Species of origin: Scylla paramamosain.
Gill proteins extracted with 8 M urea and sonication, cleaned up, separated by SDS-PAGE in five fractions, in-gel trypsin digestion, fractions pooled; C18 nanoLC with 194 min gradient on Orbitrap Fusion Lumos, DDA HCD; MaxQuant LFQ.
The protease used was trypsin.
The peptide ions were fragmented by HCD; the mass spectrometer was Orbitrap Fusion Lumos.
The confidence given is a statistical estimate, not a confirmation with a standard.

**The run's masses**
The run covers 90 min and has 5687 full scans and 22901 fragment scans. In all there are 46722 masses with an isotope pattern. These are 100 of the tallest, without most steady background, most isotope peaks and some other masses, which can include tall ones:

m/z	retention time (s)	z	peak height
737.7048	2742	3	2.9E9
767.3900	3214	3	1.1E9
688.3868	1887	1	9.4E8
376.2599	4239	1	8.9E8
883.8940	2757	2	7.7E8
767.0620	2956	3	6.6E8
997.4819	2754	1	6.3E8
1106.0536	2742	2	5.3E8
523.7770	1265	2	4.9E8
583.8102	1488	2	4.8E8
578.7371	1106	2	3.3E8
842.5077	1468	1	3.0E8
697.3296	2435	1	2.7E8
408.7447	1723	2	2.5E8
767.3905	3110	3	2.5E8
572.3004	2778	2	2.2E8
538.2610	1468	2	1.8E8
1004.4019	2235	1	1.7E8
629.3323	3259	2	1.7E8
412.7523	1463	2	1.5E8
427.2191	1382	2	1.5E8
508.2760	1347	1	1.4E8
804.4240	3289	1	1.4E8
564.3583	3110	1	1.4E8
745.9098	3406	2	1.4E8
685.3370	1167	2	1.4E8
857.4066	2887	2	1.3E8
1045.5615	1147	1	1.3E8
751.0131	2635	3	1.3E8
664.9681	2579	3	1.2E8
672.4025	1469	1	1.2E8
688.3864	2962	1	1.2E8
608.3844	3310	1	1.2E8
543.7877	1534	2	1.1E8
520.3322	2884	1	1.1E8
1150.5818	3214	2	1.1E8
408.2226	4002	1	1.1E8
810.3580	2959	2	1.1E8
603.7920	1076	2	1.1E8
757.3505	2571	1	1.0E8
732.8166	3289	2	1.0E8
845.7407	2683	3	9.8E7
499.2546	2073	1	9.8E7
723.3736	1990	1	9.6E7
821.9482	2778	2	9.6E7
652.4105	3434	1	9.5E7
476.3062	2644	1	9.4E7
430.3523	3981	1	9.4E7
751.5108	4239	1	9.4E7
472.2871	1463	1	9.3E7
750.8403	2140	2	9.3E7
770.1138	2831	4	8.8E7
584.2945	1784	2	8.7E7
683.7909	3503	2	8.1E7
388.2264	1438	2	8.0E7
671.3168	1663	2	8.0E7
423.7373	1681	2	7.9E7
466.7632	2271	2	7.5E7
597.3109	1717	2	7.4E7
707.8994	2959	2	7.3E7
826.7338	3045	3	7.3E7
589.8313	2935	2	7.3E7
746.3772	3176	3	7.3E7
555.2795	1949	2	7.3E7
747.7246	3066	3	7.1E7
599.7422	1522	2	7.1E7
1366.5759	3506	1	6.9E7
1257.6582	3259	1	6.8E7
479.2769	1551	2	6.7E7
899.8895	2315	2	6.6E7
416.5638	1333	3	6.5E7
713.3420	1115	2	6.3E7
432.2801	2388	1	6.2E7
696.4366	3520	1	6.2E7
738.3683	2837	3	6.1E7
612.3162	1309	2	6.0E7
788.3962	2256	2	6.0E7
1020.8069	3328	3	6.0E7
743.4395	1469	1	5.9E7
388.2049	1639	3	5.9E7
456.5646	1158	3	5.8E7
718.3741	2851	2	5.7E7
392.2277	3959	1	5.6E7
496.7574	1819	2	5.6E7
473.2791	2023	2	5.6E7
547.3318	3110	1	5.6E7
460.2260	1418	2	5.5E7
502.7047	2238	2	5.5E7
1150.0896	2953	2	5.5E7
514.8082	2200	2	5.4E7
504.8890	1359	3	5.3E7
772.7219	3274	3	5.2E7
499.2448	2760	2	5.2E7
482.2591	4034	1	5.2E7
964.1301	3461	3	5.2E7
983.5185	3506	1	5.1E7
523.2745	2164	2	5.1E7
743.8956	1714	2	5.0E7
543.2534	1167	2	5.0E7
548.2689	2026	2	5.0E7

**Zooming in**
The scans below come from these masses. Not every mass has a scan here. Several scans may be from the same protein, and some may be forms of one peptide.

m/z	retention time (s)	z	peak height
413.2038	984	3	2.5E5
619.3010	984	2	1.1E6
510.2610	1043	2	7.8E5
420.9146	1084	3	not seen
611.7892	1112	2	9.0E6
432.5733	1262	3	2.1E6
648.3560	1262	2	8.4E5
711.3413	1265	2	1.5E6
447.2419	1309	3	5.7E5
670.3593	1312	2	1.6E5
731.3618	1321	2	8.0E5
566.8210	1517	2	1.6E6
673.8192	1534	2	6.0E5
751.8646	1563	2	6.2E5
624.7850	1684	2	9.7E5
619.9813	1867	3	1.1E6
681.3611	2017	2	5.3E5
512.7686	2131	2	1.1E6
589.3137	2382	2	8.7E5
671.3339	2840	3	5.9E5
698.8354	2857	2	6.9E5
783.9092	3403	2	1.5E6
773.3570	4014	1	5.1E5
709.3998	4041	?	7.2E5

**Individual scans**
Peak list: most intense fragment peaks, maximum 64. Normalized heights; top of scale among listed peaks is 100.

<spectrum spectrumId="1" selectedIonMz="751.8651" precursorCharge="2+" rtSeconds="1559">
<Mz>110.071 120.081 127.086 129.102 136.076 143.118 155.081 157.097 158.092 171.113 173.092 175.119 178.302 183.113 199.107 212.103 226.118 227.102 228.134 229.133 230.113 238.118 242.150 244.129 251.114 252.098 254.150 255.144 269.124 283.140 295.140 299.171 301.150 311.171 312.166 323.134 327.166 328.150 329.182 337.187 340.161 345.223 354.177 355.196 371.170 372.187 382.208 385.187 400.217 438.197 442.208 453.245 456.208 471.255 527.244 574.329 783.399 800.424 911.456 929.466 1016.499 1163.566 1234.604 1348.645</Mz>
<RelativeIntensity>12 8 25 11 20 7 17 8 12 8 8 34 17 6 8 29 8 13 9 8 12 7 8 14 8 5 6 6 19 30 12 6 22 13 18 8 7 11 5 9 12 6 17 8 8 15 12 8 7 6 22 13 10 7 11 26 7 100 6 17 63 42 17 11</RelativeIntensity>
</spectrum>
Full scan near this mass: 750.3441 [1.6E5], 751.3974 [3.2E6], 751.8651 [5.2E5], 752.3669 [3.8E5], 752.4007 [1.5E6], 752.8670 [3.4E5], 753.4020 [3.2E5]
Leading candidate: GPNAFSEPETQAVR (near certain, 99%)
From: Peptidase M14 domain-containing protein (O3P69_009880, A0AAW0SN24)
Peak identities: 175.119: y(1) | 345.223: y(3) | 574.329: y(5) | 800.424: y(7) | 929.466: y(8) | 1016.499: y(9) | 1163.566: y(10) | 1234.604: y(11) | 1348.645: y(12) | 155.081: b(2) | 269.124: b(3) | 340.161: b(4) | 158.092: y(1)-17 | 783.399: y(7)-17 | 911.456: y(8)-18 | 251.114: b(3)-18 | 252.098: b(3)-17 | 323.134: b(4)-17 | 127.086: a(2) | 312.166: a(4) | 143.118: internal-AV-28 | 171.113: internal-AV | 199.107: internal-EP-28 | 212.103: internal-PN | 227.102: internal-EP | 230.113: internal-TQ | 283.140: internal-PNA | 299.171: internal-QAV | 301.150: internal-TQA | 328.150: internal-PET | 400.217: internal-TQAV | 456.208: internal-PETQ | 527.244: internal-PETQA | 120.081: immonium F

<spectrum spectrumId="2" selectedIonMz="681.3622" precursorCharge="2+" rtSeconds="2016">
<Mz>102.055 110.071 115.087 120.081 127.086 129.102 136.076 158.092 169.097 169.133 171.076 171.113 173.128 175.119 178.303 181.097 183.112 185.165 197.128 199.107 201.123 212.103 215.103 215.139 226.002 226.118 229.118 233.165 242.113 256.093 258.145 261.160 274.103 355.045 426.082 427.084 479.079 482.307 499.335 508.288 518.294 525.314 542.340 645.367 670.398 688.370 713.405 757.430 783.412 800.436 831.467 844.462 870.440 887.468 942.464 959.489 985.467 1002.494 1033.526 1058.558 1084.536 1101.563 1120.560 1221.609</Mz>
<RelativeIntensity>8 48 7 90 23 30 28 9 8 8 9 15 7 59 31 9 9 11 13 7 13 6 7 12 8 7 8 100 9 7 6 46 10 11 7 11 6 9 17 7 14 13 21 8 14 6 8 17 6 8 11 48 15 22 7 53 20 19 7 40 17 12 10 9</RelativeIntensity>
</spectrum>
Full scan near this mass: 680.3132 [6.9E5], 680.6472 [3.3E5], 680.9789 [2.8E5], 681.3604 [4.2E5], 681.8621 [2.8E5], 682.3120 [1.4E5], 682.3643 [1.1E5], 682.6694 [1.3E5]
Leading candidate: FLVDSSGNPVK(carb)R (toss-up, 60%)
From: Glutathione peroxidase (G3LVK2), if the peptide is right
Peak identities: 175.119: y(1) | 542.340: y(4) | 713.405: y(6) | 800.436: y(7) | 887.468: y(8) | 1002.494: y(9) | 1101.563: y(10) | 261.160: b(2) | 158.092: y(1)-17 | 525.314: y(4)-17 | 783.412: y(7)-17 | 870.440: y(8)-17 | 985.467: y(9)-17 | 1084.536: y(10)-17 | 233.165: a(2) | 169.133: internal-PV-28 | 197.128: internal-PV | 212.103: internal-NP | 215.103: internal-VD | 120.081: immonium F

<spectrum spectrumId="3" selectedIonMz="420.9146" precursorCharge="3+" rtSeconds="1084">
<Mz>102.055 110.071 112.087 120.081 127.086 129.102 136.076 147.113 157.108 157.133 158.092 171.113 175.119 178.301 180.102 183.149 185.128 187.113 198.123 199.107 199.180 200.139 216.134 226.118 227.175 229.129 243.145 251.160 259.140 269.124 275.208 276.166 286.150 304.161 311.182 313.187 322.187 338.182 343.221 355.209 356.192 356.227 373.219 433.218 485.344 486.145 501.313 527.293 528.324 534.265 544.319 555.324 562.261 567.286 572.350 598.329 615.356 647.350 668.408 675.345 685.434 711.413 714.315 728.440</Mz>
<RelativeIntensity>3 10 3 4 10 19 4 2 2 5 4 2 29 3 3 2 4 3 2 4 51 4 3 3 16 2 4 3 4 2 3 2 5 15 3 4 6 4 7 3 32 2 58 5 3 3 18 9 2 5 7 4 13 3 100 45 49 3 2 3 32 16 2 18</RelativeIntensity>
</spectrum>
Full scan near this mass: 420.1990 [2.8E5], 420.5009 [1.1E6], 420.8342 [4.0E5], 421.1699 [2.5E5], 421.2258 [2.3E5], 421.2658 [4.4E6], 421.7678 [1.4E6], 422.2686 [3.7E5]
Leading candidate: RFEELTPIKK (likely, 80%)
From: Glutathione S-transferase (O3P69_015241, A0AAW0T3Z3), if the peptide is right
Peak identities: 147.113: y(1) | 275.208: y(2) | 485.344: y(4) | 433.218: b(3) | 562.261: b(4) | 675.345: b(5) | 129.102: y(1)-18 | 534.265: a(4) | 647.350: a(5) | 102.055: immonium E | 112.087: immonium R-17 | 120.081: immonium F

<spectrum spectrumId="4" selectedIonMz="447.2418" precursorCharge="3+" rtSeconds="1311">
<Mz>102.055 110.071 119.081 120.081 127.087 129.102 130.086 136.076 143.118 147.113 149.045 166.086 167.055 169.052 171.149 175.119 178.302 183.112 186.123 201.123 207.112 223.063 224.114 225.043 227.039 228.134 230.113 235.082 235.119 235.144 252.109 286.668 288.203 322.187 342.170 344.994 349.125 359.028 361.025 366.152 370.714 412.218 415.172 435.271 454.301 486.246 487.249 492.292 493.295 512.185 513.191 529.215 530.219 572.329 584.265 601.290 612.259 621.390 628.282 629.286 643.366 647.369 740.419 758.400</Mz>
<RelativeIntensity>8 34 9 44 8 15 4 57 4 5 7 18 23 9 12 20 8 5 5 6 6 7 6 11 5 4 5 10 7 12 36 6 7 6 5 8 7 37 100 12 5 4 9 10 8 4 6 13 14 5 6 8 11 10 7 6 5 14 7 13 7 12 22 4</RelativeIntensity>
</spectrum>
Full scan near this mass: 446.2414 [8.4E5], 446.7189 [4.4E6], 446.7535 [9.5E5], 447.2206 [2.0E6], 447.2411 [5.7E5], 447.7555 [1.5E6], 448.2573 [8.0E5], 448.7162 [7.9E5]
Leading candidate: VVQGSEPAHFLR (near certain, 99%)
From: Gelsolin-like domain-containing protein (O3P69_013724, A0AAW0SQM4)
Peak identities: 175.119: y(1) | 288.203: y(2) | 435.271: y(3) | 572.329: y(4) | 286.668: y(4)^2 | 643.366: y(5) | 322.187: y(5)^2 | 740.419: y(6) | 370.714: y(6)^2 | 171.149: a(2) | 102.055: immonium E | 110.071: immonium H | 120.081: immonium F

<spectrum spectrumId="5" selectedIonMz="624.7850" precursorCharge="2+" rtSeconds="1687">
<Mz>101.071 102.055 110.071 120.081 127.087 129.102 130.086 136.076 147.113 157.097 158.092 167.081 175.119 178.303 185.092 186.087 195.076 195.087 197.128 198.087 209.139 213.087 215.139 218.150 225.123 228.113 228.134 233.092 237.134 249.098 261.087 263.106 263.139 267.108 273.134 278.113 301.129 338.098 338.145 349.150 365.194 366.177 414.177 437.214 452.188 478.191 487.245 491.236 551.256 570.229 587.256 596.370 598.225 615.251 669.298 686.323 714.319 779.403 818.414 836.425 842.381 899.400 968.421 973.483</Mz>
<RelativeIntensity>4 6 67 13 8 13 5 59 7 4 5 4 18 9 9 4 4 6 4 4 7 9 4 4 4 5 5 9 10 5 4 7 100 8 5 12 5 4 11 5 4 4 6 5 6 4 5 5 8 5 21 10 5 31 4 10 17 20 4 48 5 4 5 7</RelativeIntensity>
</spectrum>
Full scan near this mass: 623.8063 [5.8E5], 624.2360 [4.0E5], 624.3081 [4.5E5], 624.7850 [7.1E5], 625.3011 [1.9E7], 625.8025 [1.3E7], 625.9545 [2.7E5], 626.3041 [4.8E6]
Leading candidate: YNAEHVQGSPF (near certain, 99%)
From: Filamin-A (O3P69_013002, A0AAW0TTV3)
Peak identities: 263.139: y(2) | 278.113: b(2) | 349.150: b(3) | 478.191: b(4) | 615.251: b(5) | 714.319: b(6) | 842.381: b(7) | 899.400: b(8) | 261.087: b(2)-17 | 598.225: b(5)-17 | 968.421: b(9)-18 | 587.256: a(5) | 686.323: a(6) | 157.097: internal-SP-28 | 158.092: internal-NA-28 | 167.081: internal-SP-18 | 185.092: internal-SP | 186.087: internal-NA | 209.139: internal-HV-28 | 228.134: internal-VQ | 237.134: internal-HV | 249.098: internal-EH-18 | 267.108: internal-EH | 338.145: internal-AEH | 365.194: internal-HVQ | 366.177: internal-EHV | 437.214: internal-AEHV | 452.188: internal-NAEH | 101.071: immonium Q | 102.055: immonium E | 110.071: immonium H | 120.081: immonium F | 136.076: immonium Y

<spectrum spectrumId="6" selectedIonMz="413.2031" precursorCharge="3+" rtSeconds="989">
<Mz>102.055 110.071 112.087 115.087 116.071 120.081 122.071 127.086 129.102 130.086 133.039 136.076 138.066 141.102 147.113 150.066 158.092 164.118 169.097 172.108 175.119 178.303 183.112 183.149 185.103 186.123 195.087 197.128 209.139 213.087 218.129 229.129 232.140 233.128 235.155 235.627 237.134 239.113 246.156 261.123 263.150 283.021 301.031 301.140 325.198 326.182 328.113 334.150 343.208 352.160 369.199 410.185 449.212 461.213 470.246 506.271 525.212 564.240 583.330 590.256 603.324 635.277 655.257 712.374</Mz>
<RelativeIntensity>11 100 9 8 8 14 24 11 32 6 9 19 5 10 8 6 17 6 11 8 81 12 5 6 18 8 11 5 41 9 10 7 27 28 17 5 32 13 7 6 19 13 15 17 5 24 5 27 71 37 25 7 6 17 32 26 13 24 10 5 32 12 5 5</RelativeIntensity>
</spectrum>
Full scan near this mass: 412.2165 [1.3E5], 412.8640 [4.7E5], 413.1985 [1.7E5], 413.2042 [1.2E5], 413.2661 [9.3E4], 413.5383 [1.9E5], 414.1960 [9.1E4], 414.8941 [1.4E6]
Leading candidate: HVDPDAPYPAR (near certain, 99%)
From: Gelsolin-like domain-containing protein (O3P69_013724, A0AAW0SQM4)
Peak identities: 175.119: y(1) | 246.156: y(2) | 343.208: y(3) | 172.108: y(3)^2 | 506.271: y(4) | 603.324: y(5) | 237.134: b(2) | 352.160: b(3) | 449.212: b(4) | 564.240: b(5) | 635.277: b(6) | 158.092: y(1)-17 | 229.129: y(2)-17 | 325.198: y(3)-18 | 326.182: y(3)-17 | 334.150: b(3)-18 | 209.139: a(2) | 141.102: internal-AP-28 | 169.097: internal-AP | 213.087: internal-DP | 233.128: internal-PY-28 | 261.123: internal-PY | 328.113: internal-DPD | 110.071: immonium H | 112.087: immonium R-17 | 136.076: immonium Y

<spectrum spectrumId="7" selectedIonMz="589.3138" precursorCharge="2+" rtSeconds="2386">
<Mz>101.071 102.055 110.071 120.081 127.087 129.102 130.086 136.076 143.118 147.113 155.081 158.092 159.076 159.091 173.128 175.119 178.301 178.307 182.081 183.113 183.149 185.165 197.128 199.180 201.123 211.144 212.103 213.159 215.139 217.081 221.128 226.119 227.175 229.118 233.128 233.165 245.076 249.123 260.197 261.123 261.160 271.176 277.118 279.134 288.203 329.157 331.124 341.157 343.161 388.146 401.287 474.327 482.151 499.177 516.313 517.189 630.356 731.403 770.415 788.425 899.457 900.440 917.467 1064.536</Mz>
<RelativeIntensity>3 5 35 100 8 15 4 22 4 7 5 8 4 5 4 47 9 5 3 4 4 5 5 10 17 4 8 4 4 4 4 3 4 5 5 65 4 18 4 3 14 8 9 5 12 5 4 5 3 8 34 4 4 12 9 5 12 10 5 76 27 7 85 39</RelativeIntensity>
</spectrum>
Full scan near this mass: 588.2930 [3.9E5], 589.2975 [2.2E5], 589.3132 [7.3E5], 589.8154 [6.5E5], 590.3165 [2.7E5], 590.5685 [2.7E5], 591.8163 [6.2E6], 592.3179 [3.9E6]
Leading candidate: IFEGTNDILR (near certain, 99%)
From: Very long-chain specific acyl-CoA dehydrogenase, mitochondrial (O3P69_018700, A0AAW0SS93)
Peak identities: 175.119: y(1) | 288.203: y(2) | 401.287: y(3) | 516.313: y(4) | 630.356: y(5) | 731.403: y(6) | 788.425: y(7) | 917.467: y(8) | 1064.536: y(9) | 261.160: b(2) | 158.092: y(1)-17 | 271.176: y(2)-17 | 770.415: y(7)-18 | 899.457: y(8)-18 | 900.440: y(8)-17 | 233.165: a(2) | 159.076: internal-GT | 199.180: internal-IL-28 | 201.123: internal-DI-28 | 227.175: internal-IL | 229.118: internal-DI | 249.123: internal-FE-28 | 277.118: internal-FE | 331.124: internal-TND | 343.161: internal-NDI | 388.146: internal-GTND | 102.055: immonium E | 120.081: immonium F

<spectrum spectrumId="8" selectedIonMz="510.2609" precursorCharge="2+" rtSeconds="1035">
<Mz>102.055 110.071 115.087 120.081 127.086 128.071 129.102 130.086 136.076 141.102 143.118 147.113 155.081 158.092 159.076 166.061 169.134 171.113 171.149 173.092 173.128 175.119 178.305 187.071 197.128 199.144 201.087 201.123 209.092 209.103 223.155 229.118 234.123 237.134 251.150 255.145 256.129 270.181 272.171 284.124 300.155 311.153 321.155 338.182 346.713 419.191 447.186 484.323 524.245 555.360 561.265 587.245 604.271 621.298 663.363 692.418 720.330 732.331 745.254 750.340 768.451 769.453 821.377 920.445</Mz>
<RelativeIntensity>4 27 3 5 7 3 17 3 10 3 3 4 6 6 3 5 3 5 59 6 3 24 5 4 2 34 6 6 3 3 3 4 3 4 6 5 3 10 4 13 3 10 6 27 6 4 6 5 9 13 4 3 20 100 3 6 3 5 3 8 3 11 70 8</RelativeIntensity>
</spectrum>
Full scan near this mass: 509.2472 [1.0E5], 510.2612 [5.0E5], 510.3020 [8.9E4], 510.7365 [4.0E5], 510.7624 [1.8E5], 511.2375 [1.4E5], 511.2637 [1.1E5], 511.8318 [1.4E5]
Leading candidate: VVAEPGEYR (near certain, 99%)
From: Filamin-A (O3P69_013002, A0AAW0TTV3)
Peak identities: 175.119: y(1) | 338.182: y(2) | 524.245: y(4) | 621.298: y(5) | 311.153: y(5)^2 | 750.340: y(6) | 821.377: y(7) | 920.445: y(8) | 199.144: b(2) | 270.181: b(3) | 158.092: y(1)-17 | 321.155: y(2)-17 | 604.271: y(5)-17 | 732.331: y(6)-18 | 171.149: a(2) | 127.086: internal-PG-28 | 143.118: internal-VA-28 | 155.081: internal-PG | 159.076: internal-GE-28 | 171.113: internal-VA | 173.092: internal-AE-28 | 187.071: internal-GE | 201.087: internal-AE | 284.124: internal-EPG | 300.155: internal-VAE | 447.186: internal-PGEY | 102.055: immonium E | 136.076: immonium Y

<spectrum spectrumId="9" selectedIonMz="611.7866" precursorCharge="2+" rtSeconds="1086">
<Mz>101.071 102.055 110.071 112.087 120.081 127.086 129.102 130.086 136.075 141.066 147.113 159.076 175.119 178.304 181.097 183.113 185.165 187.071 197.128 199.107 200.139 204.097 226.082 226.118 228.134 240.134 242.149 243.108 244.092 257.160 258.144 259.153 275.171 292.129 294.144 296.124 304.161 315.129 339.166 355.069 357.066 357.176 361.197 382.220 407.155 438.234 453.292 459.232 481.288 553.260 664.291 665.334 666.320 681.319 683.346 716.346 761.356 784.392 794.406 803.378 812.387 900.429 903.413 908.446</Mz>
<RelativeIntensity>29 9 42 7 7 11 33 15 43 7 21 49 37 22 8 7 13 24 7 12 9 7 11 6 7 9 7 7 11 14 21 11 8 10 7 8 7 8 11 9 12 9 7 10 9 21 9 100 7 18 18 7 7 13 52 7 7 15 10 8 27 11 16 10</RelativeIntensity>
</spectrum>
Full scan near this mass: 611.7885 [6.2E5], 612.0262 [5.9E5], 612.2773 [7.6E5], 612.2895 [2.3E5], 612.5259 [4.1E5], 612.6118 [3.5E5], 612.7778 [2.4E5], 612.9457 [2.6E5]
Leading candidate: DAQNLQDYQK (near certain, 99%)
From: Glutathione S-transferase (O3P69_015241, A0AAW0T3Z3)
Peak identities: 147.113: y(1) | 275.171: y(2) | 438.234: y(3) | 553.260: y(4) | 681.319: y(5) | 794.406: y(6) | 908.446: y(7) | 187.071: b(2) | 315.129: b(3) | 129.102: y(1)-18 | 130.086: y(1)-17 | 257.160: y(2)-18 | 258.144: y(2)-17 | 664.291: y(5)-17 | 159.076: a(2) | 357.176: internal-LQD | 407.155: internal-QDY | 101.071: immonium Q | 136.075: immonium Y

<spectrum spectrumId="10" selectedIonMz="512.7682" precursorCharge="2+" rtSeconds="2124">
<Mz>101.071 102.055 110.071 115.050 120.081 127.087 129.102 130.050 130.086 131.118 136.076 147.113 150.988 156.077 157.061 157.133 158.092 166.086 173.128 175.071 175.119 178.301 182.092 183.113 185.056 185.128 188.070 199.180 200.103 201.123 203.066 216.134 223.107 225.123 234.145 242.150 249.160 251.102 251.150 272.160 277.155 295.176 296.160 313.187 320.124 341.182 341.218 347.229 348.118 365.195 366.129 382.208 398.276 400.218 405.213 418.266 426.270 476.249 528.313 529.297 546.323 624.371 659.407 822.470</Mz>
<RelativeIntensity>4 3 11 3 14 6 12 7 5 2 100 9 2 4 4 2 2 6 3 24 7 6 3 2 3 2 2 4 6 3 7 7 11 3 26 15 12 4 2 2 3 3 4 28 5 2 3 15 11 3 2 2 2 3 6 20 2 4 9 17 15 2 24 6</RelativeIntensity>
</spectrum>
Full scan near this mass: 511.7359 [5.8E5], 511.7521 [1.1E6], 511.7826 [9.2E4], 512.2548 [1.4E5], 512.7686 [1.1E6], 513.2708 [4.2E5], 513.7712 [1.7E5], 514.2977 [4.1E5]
Leading candidate: DSYLQALSK (near certain, 99%)
From: Glutathione S-transferase (O3P69_015241, A0AAW0T3Z3)
Peak identities: 147.113: y(1) | 234.145: y(2) | 347.229: y(3) | 418.266: y(4) | 546.323: y(5) | 659.407: y(6) | 822.470: y(7) | 203.066: b(2) | 366.129: b(3) | 129.102: y(1)-18 | 130.086: y(1)-17 | 216.134: y(2)-18 | 201.123: y(4)-17^2 | 528.313: y(5)-18 | 529.297: y(5)-17 | 185.056: b(2)-18 | 348.118: b(3)-18 | 175.071: a(2) | 157.133: internal-AL-28 | 185.128: internal-AL | 200.103: internal-QA | 223.107: internal-SY-28 | 242.150: internal-LQ | 249.160: internal-YL-28 | 251.102: internal-SY | 272.160: internal-ALS | 277.155: internal-YL | 313.187: internal-LQA | 400.218: internal-QALS | 405.213: internal-YLQ | 426.270: internal-LQAL | 476.249: internal-YLQA | 101.071: immonium Q | 136.076: immonium Y

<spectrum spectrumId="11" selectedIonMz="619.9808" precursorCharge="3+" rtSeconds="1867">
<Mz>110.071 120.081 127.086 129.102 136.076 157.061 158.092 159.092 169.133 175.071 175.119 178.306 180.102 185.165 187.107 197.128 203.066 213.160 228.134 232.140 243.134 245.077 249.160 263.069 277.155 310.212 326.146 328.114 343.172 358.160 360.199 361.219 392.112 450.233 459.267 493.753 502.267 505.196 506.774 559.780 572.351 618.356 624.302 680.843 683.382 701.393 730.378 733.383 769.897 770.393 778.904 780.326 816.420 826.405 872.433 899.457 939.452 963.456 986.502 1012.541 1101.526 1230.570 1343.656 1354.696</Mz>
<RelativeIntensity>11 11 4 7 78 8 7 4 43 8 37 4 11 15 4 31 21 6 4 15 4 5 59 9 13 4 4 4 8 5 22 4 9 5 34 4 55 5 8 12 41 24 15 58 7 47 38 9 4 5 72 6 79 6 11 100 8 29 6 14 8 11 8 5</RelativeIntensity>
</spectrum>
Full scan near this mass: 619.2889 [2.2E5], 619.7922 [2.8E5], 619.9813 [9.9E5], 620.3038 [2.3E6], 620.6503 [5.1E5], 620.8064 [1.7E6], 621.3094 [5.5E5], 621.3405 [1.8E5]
Leading candidate: SDVPVIEDNRDGTVSVR (near certain, 99%)
From: Filamin-A (O3P69_013002, A0AAW0TTV3)
Peak identities: 175.119: y(1) | 361.219: y(3) | 618.356: y(6) | 733.383: y(7) | 502.267: y(9)^2 | 559.780: y(10)^2 | 624.302: y(11)^2 | 680.843: y(12)^2 | 730.378: y(13)^2 | 778.904: y(14)^2 | 203.066: b(2) | 158.092: y(1)-17 | 986.502: y(9)-17 | 493.753: y(9)-17^2 | 1101.526: y(10)-17 | 1230.570: y(11)-17 | 1343.656: y(12)-17 | 769.897: y(14)-18^2 | 770.393: y(14)-17^2 | 175.071: a(2) | 310.212: internal-PVI | 358.160: internal-IED
Apparently also in the isolation window: YLM(ox)DELVQGR, charge 2, m/z 620.30; its peaks: 232.140: y(2) | 277.155: b(2) | 360.199: y(3) | 459.267: y(4) | 572.351: y(5) | 701.393: y(6) | 816.420: y(7) | 963.456: y(8)

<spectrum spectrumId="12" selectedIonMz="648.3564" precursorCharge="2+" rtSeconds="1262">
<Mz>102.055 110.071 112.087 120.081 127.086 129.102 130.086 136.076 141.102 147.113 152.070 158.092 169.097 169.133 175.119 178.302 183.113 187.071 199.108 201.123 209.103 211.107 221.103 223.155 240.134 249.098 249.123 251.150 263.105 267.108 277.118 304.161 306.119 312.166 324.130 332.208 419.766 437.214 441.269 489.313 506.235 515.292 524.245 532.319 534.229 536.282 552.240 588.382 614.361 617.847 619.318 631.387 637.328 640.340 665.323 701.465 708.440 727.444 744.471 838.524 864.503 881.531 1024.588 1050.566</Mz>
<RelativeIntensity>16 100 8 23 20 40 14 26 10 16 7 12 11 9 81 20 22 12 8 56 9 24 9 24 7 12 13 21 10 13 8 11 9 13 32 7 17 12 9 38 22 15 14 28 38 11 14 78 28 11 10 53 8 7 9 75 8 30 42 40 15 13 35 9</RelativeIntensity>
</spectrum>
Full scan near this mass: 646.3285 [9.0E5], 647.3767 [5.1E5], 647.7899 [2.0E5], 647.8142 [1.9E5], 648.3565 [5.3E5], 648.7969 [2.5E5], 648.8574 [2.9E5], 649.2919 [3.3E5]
Leading candidate: EVGEHLVSVK(carb)R (likely, 80%)
From: Filamin-A (O3P69_013002, A0AAW0TTV3), if the peptide is right
Peak identities: 175.119: y(1) | 532.319: y(4) | 631.387: y(5) | 744.471: y(6) | 881.531: y(7) | 441.269: y(7)^2 | 552.240: b(5) | 665.323: b(6) | 158.092: y(1)-17 | 515.292: y(4)-17 | 614.361: y(5)-17 | 727.444: y(6)-17 | 864.503: y(7)-17 | 1050.566: y(9)-17 | 211.107: b(2)-18 | 534.229: b(5)-18 | 102.055: a(1) | 201.123: a(2) | 524.245: a(5) | 637.328: a(6) | 187.071: internal-GE | 223.155: internal-HL-28 | 249.098: internal-EH-18 | 251.150: internal-HL | 267.108: internal-EH | 306.119: internal-GEH-18 | 324.130: internal-GEH | 437.214: internal-GEHL | 110.071: immonium H | 112.087: immonium R-17

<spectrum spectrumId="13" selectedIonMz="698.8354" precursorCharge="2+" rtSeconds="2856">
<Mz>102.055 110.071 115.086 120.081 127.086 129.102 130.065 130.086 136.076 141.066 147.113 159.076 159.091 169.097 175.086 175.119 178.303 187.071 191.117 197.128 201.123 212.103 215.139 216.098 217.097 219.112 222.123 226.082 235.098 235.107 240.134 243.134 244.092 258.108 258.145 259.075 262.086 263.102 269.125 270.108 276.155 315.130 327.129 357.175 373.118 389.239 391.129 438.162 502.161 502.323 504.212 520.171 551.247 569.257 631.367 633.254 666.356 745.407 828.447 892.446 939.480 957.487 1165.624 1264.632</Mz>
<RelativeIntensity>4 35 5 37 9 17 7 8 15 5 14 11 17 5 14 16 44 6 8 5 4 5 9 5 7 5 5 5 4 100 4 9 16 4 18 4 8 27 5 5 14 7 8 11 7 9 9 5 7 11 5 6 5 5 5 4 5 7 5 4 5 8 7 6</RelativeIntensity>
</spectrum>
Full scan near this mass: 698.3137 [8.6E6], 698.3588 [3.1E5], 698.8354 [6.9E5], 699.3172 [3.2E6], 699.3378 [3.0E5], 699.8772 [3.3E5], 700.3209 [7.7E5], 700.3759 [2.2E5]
Leading candidate: DFLEM(ox)NELIEK (near certain, 99%)
From: Glutathione peroxidase (G3LVK2)
Peak identities: 147.113: y(1) | 276.155: y(2) | 389.239: y(3) | 502.323: y(4) | 631.367: y(5) | 745.407: y(6) | 892.446: y(7) | 263.102: b(2) | 129.102: y(1)-18 | 130.086: y(1)-17 | 258.145: y(2)-18 | 828.447: y(7)-64 | 957.487: y(8)-64 | 235.107: a(2) | 357.175: internal-NEL | 373.118: internal-EM(ox)N-18 | 391.129: internal-EM(ox)N | 504.212: internal-LEM(ox)N | 520.171: internal-EM(ox)NE | 102.055: immonium E | 120.081: immonium F

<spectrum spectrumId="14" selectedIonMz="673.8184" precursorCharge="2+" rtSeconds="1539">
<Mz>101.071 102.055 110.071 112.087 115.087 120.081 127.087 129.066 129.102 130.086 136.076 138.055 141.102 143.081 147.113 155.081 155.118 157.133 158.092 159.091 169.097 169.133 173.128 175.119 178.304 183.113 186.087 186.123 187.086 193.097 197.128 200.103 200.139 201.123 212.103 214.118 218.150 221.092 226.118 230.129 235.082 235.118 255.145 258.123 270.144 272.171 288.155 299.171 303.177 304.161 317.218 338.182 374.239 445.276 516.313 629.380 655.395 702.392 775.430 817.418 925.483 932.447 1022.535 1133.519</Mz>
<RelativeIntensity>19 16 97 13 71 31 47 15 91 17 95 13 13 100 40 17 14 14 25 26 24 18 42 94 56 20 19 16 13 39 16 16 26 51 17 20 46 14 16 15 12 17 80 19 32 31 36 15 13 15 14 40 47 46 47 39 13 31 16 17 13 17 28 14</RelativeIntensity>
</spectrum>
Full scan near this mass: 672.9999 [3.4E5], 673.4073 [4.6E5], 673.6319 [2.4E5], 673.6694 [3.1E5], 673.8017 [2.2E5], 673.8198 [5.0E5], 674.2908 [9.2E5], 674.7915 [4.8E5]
Leading candidate: AAAGGSDDWAAGVAK (near certain, 99%)
From: Peptidase M14 domain-containing protein (O3P69_009880, A0AAW0SN24)
Peak identities: 147.113: y(1) | 218.150: y(2) | 317.218: y(3) | 374.239: y(4) | 445.276: y(5) | 516.313: y(6) | 702.392: y(7) | 817.418: y(8) | 932.447: y(9) | 1133.519: y(12) | 143.081: b(2) | 214.118: b(3) | 129.102: y(1)-18 | 130.086: y(1)-17 | 200.139: y(2)-18 | 201.123: y(2)-17 | 115.087: a(2) | 186.123: a(3) | 186.087: internal-AGG | 200.103: internal-AAG | 299.171: internal-AAGV | 159.091: immonium W

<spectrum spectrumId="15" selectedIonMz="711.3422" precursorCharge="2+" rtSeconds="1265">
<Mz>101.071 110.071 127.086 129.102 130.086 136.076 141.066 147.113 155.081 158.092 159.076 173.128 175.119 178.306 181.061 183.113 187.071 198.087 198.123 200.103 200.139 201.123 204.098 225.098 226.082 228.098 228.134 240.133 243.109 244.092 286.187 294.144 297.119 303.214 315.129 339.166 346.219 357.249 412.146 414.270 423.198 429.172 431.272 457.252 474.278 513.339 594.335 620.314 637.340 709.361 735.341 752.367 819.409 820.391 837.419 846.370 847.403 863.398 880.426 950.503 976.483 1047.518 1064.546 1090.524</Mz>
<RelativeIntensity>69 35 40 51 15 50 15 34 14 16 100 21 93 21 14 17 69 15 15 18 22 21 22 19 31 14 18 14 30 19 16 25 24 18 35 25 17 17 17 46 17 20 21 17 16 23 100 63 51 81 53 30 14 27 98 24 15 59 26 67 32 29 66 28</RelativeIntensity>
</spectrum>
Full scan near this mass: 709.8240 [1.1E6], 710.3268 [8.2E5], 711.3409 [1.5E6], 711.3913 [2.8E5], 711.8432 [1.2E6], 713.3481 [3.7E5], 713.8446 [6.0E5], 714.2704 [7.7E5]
Against scan 9, this peptide measures about 199.11 Da heavier. The peaks in common include scan 9's b(2) and b(3). Moved by the same mass: scan 9's y(1) to 346.219 (y(2) here), y(2) to 474.278 (y(3) here), y(3) to 637.340 (y(4) here), y(4) to 752.367 (y(5) here), y(5) to 880.426 (y(6) here).
Leading candidate: DAQNLQDYQK(carb)R (likely, 70%)
From: Glutathione S-transferase (O3P69_015241, A0AAW0T3Z3), if the peptide is right
Peak identities: 175.119: y(1) | 346.219: y(2) | 474.278: y(3) | 637.340: y(4) | 752.367: y(5) | 880.426: y(6) | 187.071: b(2) | 315.129: b(3) | 429.172: b(4) | 158.092: y(1)-17 | 457.252: y(3)-17 | 620.314: y(4)-17 | 735.341: y(5)-17 | 863.398: y(6)-17 | 976.483: y(7)-17 | 1090.524: y(8)-17 | 297.119: b(3)-18 | 412.146: b(4)-17 | 159.076: a(2) | 101.071: immonium Q | 136.076: immonium Y

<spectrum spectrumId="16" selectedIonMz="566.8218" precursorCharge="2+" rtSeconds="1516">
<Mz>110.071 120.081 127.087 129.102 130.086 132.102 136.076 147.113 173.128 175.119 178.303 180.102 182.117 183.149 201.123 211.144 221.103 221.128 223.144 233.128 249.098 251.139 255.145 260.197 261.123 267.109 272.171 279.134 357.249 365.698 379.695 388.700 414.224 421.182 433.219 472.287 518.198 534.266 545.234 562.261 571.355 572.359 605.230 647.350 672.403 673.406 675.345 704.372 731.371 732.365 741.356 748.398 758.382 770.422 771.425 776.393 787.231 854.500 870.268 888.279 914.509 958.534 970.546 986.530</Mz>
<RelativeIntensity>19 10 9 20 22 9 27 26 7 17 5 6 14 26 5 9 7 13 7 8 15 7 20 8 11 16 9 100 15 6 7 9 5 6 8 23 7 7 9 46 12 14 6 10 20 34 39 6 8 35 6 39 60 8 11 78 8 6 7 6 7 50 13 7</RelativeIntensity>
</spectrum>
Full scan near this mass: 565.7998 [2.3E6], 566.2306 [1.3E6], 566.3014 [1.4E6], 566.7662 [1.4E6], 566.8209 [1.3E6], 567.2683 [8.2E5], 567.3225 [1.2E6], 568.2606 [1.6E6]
Leading candidate: RFEELTPIK (near certain, 99%)
From: Glutathione S-transferase (O3P69_015241, A0AAW0T3Z3)
Peak identities: 147.113: y(1) | 260.197: y(2) | 357.249: y(3) | 433.219: b(3) | 562.261: b(4) | 675.345: b(5) | 776.393: b(6) | 388.700: b(6)^2 | 986.530: b(8) | 129.102: y(1)-18 | 130.086: y(1)-17 | 545.234: b(4)-17 | 758.382: b(6)-18 | 379.695: b(6)-18^2 | 534.266: a(4) | 647.350: a(5) | 748.398: a(6) | 958.534: a(8) | 120.081: immonium F

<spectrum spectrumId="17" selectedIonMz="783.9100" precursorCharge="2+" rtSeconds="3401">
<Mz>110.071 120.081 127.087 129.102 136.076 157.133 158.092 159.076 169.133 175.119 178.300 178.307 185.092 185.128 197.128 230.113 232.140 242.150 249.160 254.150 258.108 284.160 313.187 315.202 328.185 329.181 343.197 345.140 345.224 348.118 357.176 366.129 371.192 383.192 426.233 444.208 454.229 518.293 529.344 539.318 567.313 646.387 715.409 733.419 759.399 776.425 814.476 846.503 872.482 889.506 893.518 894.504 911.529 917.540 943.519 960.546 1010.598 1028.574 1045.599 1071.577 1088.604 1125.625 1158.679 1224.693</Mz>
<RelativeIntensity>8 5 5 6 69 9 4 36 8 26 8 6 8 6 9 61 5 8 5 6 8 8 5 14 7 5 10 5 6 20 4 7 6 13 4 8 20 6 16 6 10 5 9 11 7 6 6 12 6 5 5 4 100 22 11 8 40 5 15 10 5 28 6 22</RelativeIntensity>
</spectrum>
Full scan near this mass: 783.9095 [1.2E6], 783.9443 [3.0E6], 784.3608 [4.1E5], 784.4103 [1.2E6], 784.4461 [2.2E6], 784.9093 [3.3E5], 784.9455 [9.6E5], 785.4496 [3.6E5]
Leading candidate: none found

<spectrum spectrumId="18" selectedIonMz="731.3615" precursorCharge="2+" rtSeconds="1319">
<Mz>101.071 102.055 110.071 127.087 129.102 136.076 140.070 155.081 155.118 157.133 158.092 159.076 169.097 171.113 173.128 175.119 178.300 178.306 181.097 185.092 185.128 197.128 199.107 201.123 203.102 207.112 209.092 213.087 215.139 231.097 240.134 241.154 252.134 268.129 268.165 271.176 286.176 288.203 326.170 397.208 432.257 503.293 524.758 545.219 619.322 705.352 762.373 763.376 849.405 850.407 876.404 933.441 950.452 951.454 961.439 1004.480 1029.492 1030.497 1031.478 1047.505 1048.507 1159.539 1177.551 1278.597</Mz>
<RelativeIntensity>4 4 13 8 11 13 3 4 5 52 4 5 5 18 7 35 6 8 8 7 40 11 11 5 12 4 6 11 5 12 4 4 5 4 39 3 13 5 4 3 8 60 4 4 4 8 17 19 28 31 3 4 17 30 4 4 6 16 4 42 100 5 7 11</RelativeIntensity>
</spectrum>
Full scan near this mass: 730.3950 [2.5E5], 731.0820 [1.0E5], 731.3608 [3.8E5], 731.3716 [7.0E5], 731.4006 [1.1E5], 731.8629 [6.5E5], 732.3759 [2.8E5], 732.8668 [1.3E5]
Leading candidate: ALTEPTSGSDAGSIR (near certain, 99%)
From: Very long-chain specific acyl-CoA dehydrogenase, mitochondrial (O3P69_018700, A0AAW0SS93)
Peak identities: 175.119: y(1) | 288.203: y(2) | 432.257: y(4) | 503.293: y(5) | 705.352: y(7) | 762.373: y(8) | 849.405: y(9) | 950.452: y(10) | 1047.505: y(11) | 185.128: b(2) | 286.176: b(3) | 158.092: y(1)-17 | 271.176: y(2)-17 | 1029.492: y(11)-18 | 268.165: b(3)-18 | 397.208: b(4)-18 | 157.133: a(2) | 171.113: internal-PT-28 | 173.128: internal-SI-28 | 181.097: internal-PT-18 | 197.128: internal-LT-18 | 199.107: internal-PT | 201.123: internal-SI | 203.102: internal-TE-28 | 213.087: internal-TE-18 | 215.139: internal-LT | 231.097: internal-TE | 545.219: internal-PTSGSD | 102.055: immonium E

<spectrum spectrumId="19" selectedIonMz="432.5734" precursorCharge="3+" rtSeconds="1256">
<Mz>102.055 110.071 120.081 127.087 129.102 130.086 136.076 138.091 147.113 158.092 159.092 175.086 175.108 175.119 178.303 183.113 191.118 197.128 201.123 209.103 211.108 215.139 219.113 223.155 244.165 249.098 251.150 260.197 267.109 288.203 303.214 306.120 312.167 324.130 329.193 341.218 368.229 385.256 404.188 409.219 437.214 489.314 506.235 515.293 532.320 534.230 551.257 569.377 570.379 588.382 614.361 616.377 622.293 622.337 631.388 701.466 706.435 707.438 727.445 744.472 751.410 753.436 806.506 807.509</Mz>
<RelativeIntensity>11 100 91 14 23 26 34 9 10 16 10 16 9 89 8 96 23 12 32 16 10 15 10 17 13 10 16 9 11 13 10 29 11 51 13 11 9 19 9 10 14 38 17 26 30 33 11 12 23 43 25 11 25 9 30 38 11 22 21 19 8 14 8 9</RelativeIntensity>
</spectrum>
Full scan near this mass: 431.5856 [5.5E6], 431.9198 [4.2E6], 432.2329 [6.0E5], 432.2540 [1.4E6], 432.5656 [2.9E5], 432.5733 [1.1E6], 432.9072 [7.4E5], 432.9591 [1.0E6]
Leading candidate: EVGEHLVSVK(carb)R (long shot, 30%)
From: Filamin-A (O3P69_013002, A0AAW0TTV3), if the peptide is right
Peak identities: 175.119: y(1) | 532.320: y(4) | 631.388: y(5) | 744.472: y(6) | 158.092: y(1)-17 | 329.193: y(2)-17 | 515.293: y(4)-17 | 614.361: y(5)-17 | 727.445: y(6)-17 | 211.108: b(2)-18 | 534.230: b(5)-18 | 102.055: a(1) | 201.123: a(2) | 306.120: internal-GEH-18 | 324.130: internal-GEH | 437.214: internal-GEHL | 110.071: immonium H

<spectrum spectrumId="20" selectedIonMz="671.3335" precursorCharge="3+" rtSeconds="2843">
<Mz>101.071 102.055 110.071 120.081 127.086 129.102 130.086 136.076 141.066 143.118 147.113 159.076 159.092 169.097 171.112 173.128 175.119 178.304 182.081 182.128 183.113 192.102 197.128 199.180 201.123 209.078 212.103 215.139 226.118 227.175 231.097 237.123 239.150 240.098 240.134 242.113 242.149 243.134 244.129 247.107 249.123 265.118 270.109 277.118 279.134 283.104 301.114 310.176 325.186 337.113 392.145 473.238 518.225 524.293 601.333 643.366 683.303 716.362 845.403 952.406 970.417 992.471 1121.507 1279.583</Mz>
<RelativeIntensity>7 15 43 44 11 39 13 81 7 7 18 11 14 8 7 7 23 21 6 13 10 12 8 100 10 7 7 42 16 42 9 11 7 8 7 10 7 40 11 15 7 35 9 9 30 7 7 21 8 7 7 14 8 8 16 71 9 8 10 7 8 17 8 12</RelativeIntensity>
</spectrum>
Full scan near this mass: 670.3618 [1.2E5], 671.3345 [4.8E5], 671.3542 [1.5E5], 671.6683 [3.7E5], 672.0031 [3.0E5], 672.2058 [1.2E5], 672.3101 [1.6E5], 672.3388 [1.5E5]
Leading candidate: LLLEYTGTEFEDKYYK (near certain, 99%)
From: Glutathione S-transferase (O3P69_015241, A0AAW0T3Z3)
Peak identities: 147.113: y(1) | 310.176: y(2) | 473.238: y(3) | 237.123: y(3)^2 | 601.333: y(4) | 716.362: y(5) | 845.403: y(6) | 992.471: y(7) | 1121.507: y(8) | 1279.583: y(10) | 227.175: b(2) | 129.102: y(1)-18 | 130.086: y(1)-17 | 199.180: a(2) | 392.145: internal-FED | 102.055: immonium E | 120.081: immonium F | 136.076: immonium Y

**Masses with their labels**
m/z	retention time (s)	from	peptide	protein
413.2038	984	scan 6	HVDPDAPYPAR	Gelsolin-like domain-containing protein (A0AAW0SQM4)
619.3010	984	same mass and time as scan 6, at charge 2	HVDPDAPYPAR	Gelsolin-like domain-containing protein (A0AAW0SQM4)
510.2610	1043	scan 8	VVAEPGEYR	Filamin-A (A0AAW0TTV3)
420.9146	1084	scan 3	RFEELTPIKK (uncertain)	Glutathione S-transferase (A0AAW0T3Z3), if the peptide is right
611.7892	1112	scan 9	DAQNLQDYQK	Glutathione S-transferase (A0AAW0T3Z3)
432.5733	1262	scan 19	EVGEHLVSVK(carb)R (only a guess)	Filamin-A (A0AAW0TTV3), if the peptide is right
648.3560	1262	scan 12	EVGEHLVSVK(carb)R (uncertain)	Filamin-A (A0AAW0TTV3), if the peptide is right
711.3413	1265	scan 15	DAQNLQDYQK(carb)R (uncertain)	Glutathione S-transferase (A0AAW0T3Z3), if the peptide is right
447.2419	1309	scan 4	VVQGSEPAHFLR	Gelsolin-like domain-containing protein (A0AAW0SQM4)
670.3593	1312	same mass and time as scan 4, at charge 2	VVQGSEPAHFLR	Gelsolin-like domain-containing protein (A0AAW0SQM4)
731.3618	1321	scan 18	ALTEPTSGSDAGSIR	Very long-chain specific acyl-CoA dehydrogenase, mitochondrial (A0AAW0SS93)
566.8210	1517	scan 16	RFEELTPIK	Glutathione S-transferase (A0AAW0T3Z3)
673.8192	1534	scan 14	AAAGGSDDWAAGVAK	Peptidase M14 domain-containing protein (A0AAW0SN24)
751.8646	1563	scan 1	GPNAFSEPETQAVR	Peptidase M14 domain-containing protein (A0AAW0SN24)
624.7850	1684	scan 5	YNAEHVQGSPF	Filamin-A (A0AAW0TTV3)
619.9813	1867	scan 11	SDVPVIEDNRDGTVSVR	Filamin-A (A0AAW0TTV3)
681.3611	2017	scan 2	FLVDSSGNPVK(carb)R (uncertain)	Glutathione peroxidase (G3LVK2), if the peptide is right
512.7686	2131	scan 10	DSYLQALSK	Glutathione S-transferase (A0AAW0T3Z3)
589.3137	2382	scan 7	IFEGTNDILR	Very long-chain specific acyl-CoA dehydrogenase, mitochondrial (A0AAW0SS93)
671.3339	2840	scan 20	LLLEYTGTEFEDKYYK	Glutathione S-transferase (A0AAW0T3Z3)
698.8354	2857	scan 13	DFLEM(ox)NELIEK	Glutathione peroxidase (G3LVK2)
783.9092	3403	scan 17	unknown	-
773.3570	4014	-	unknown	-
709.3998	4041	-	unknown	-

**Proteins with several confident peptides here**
- Scans 1 and 14: 2 peptides of Peptidase M14 domain-containing protein (O3P69_009880, A0AAW0SN24). These scans cover residues 287-300 and 371-385 of its 785 residues.
- Scans 4 and 6: 2 peptides of Gelsolin-like domain-containing protein (O3P69_013724, A0AAW0SQM4). These scans cover residues 123-133 and 489-500 of its 790 residues.
- Scans 5, 8 and 11: 3 peptides of Filamin-A (O3P69_013002, A0AAW0TTV3). These scans cover residues 425-441, 456-466 and 917-925 of its 1265 residues. Scans 12 and 19 may belong here too.
- Scans 7 and 18: 2 peptides of Very long-chain specific acyl-CoA dehydrogenase, mitochondrial (O3P69_018700, A0AAW0SS93). These scans cover residues 198-212 and 443-452 of its 636 residues.
- Scans 9, 10, 16 and 20: 4 peptides of Glutathione S-transferase (O3P69_015241, A0AAW0T3Z3). These scans cover residues 19-34, 124-132 and 176-194 of its 217 residues. Scans 3 and 15 may belong here too.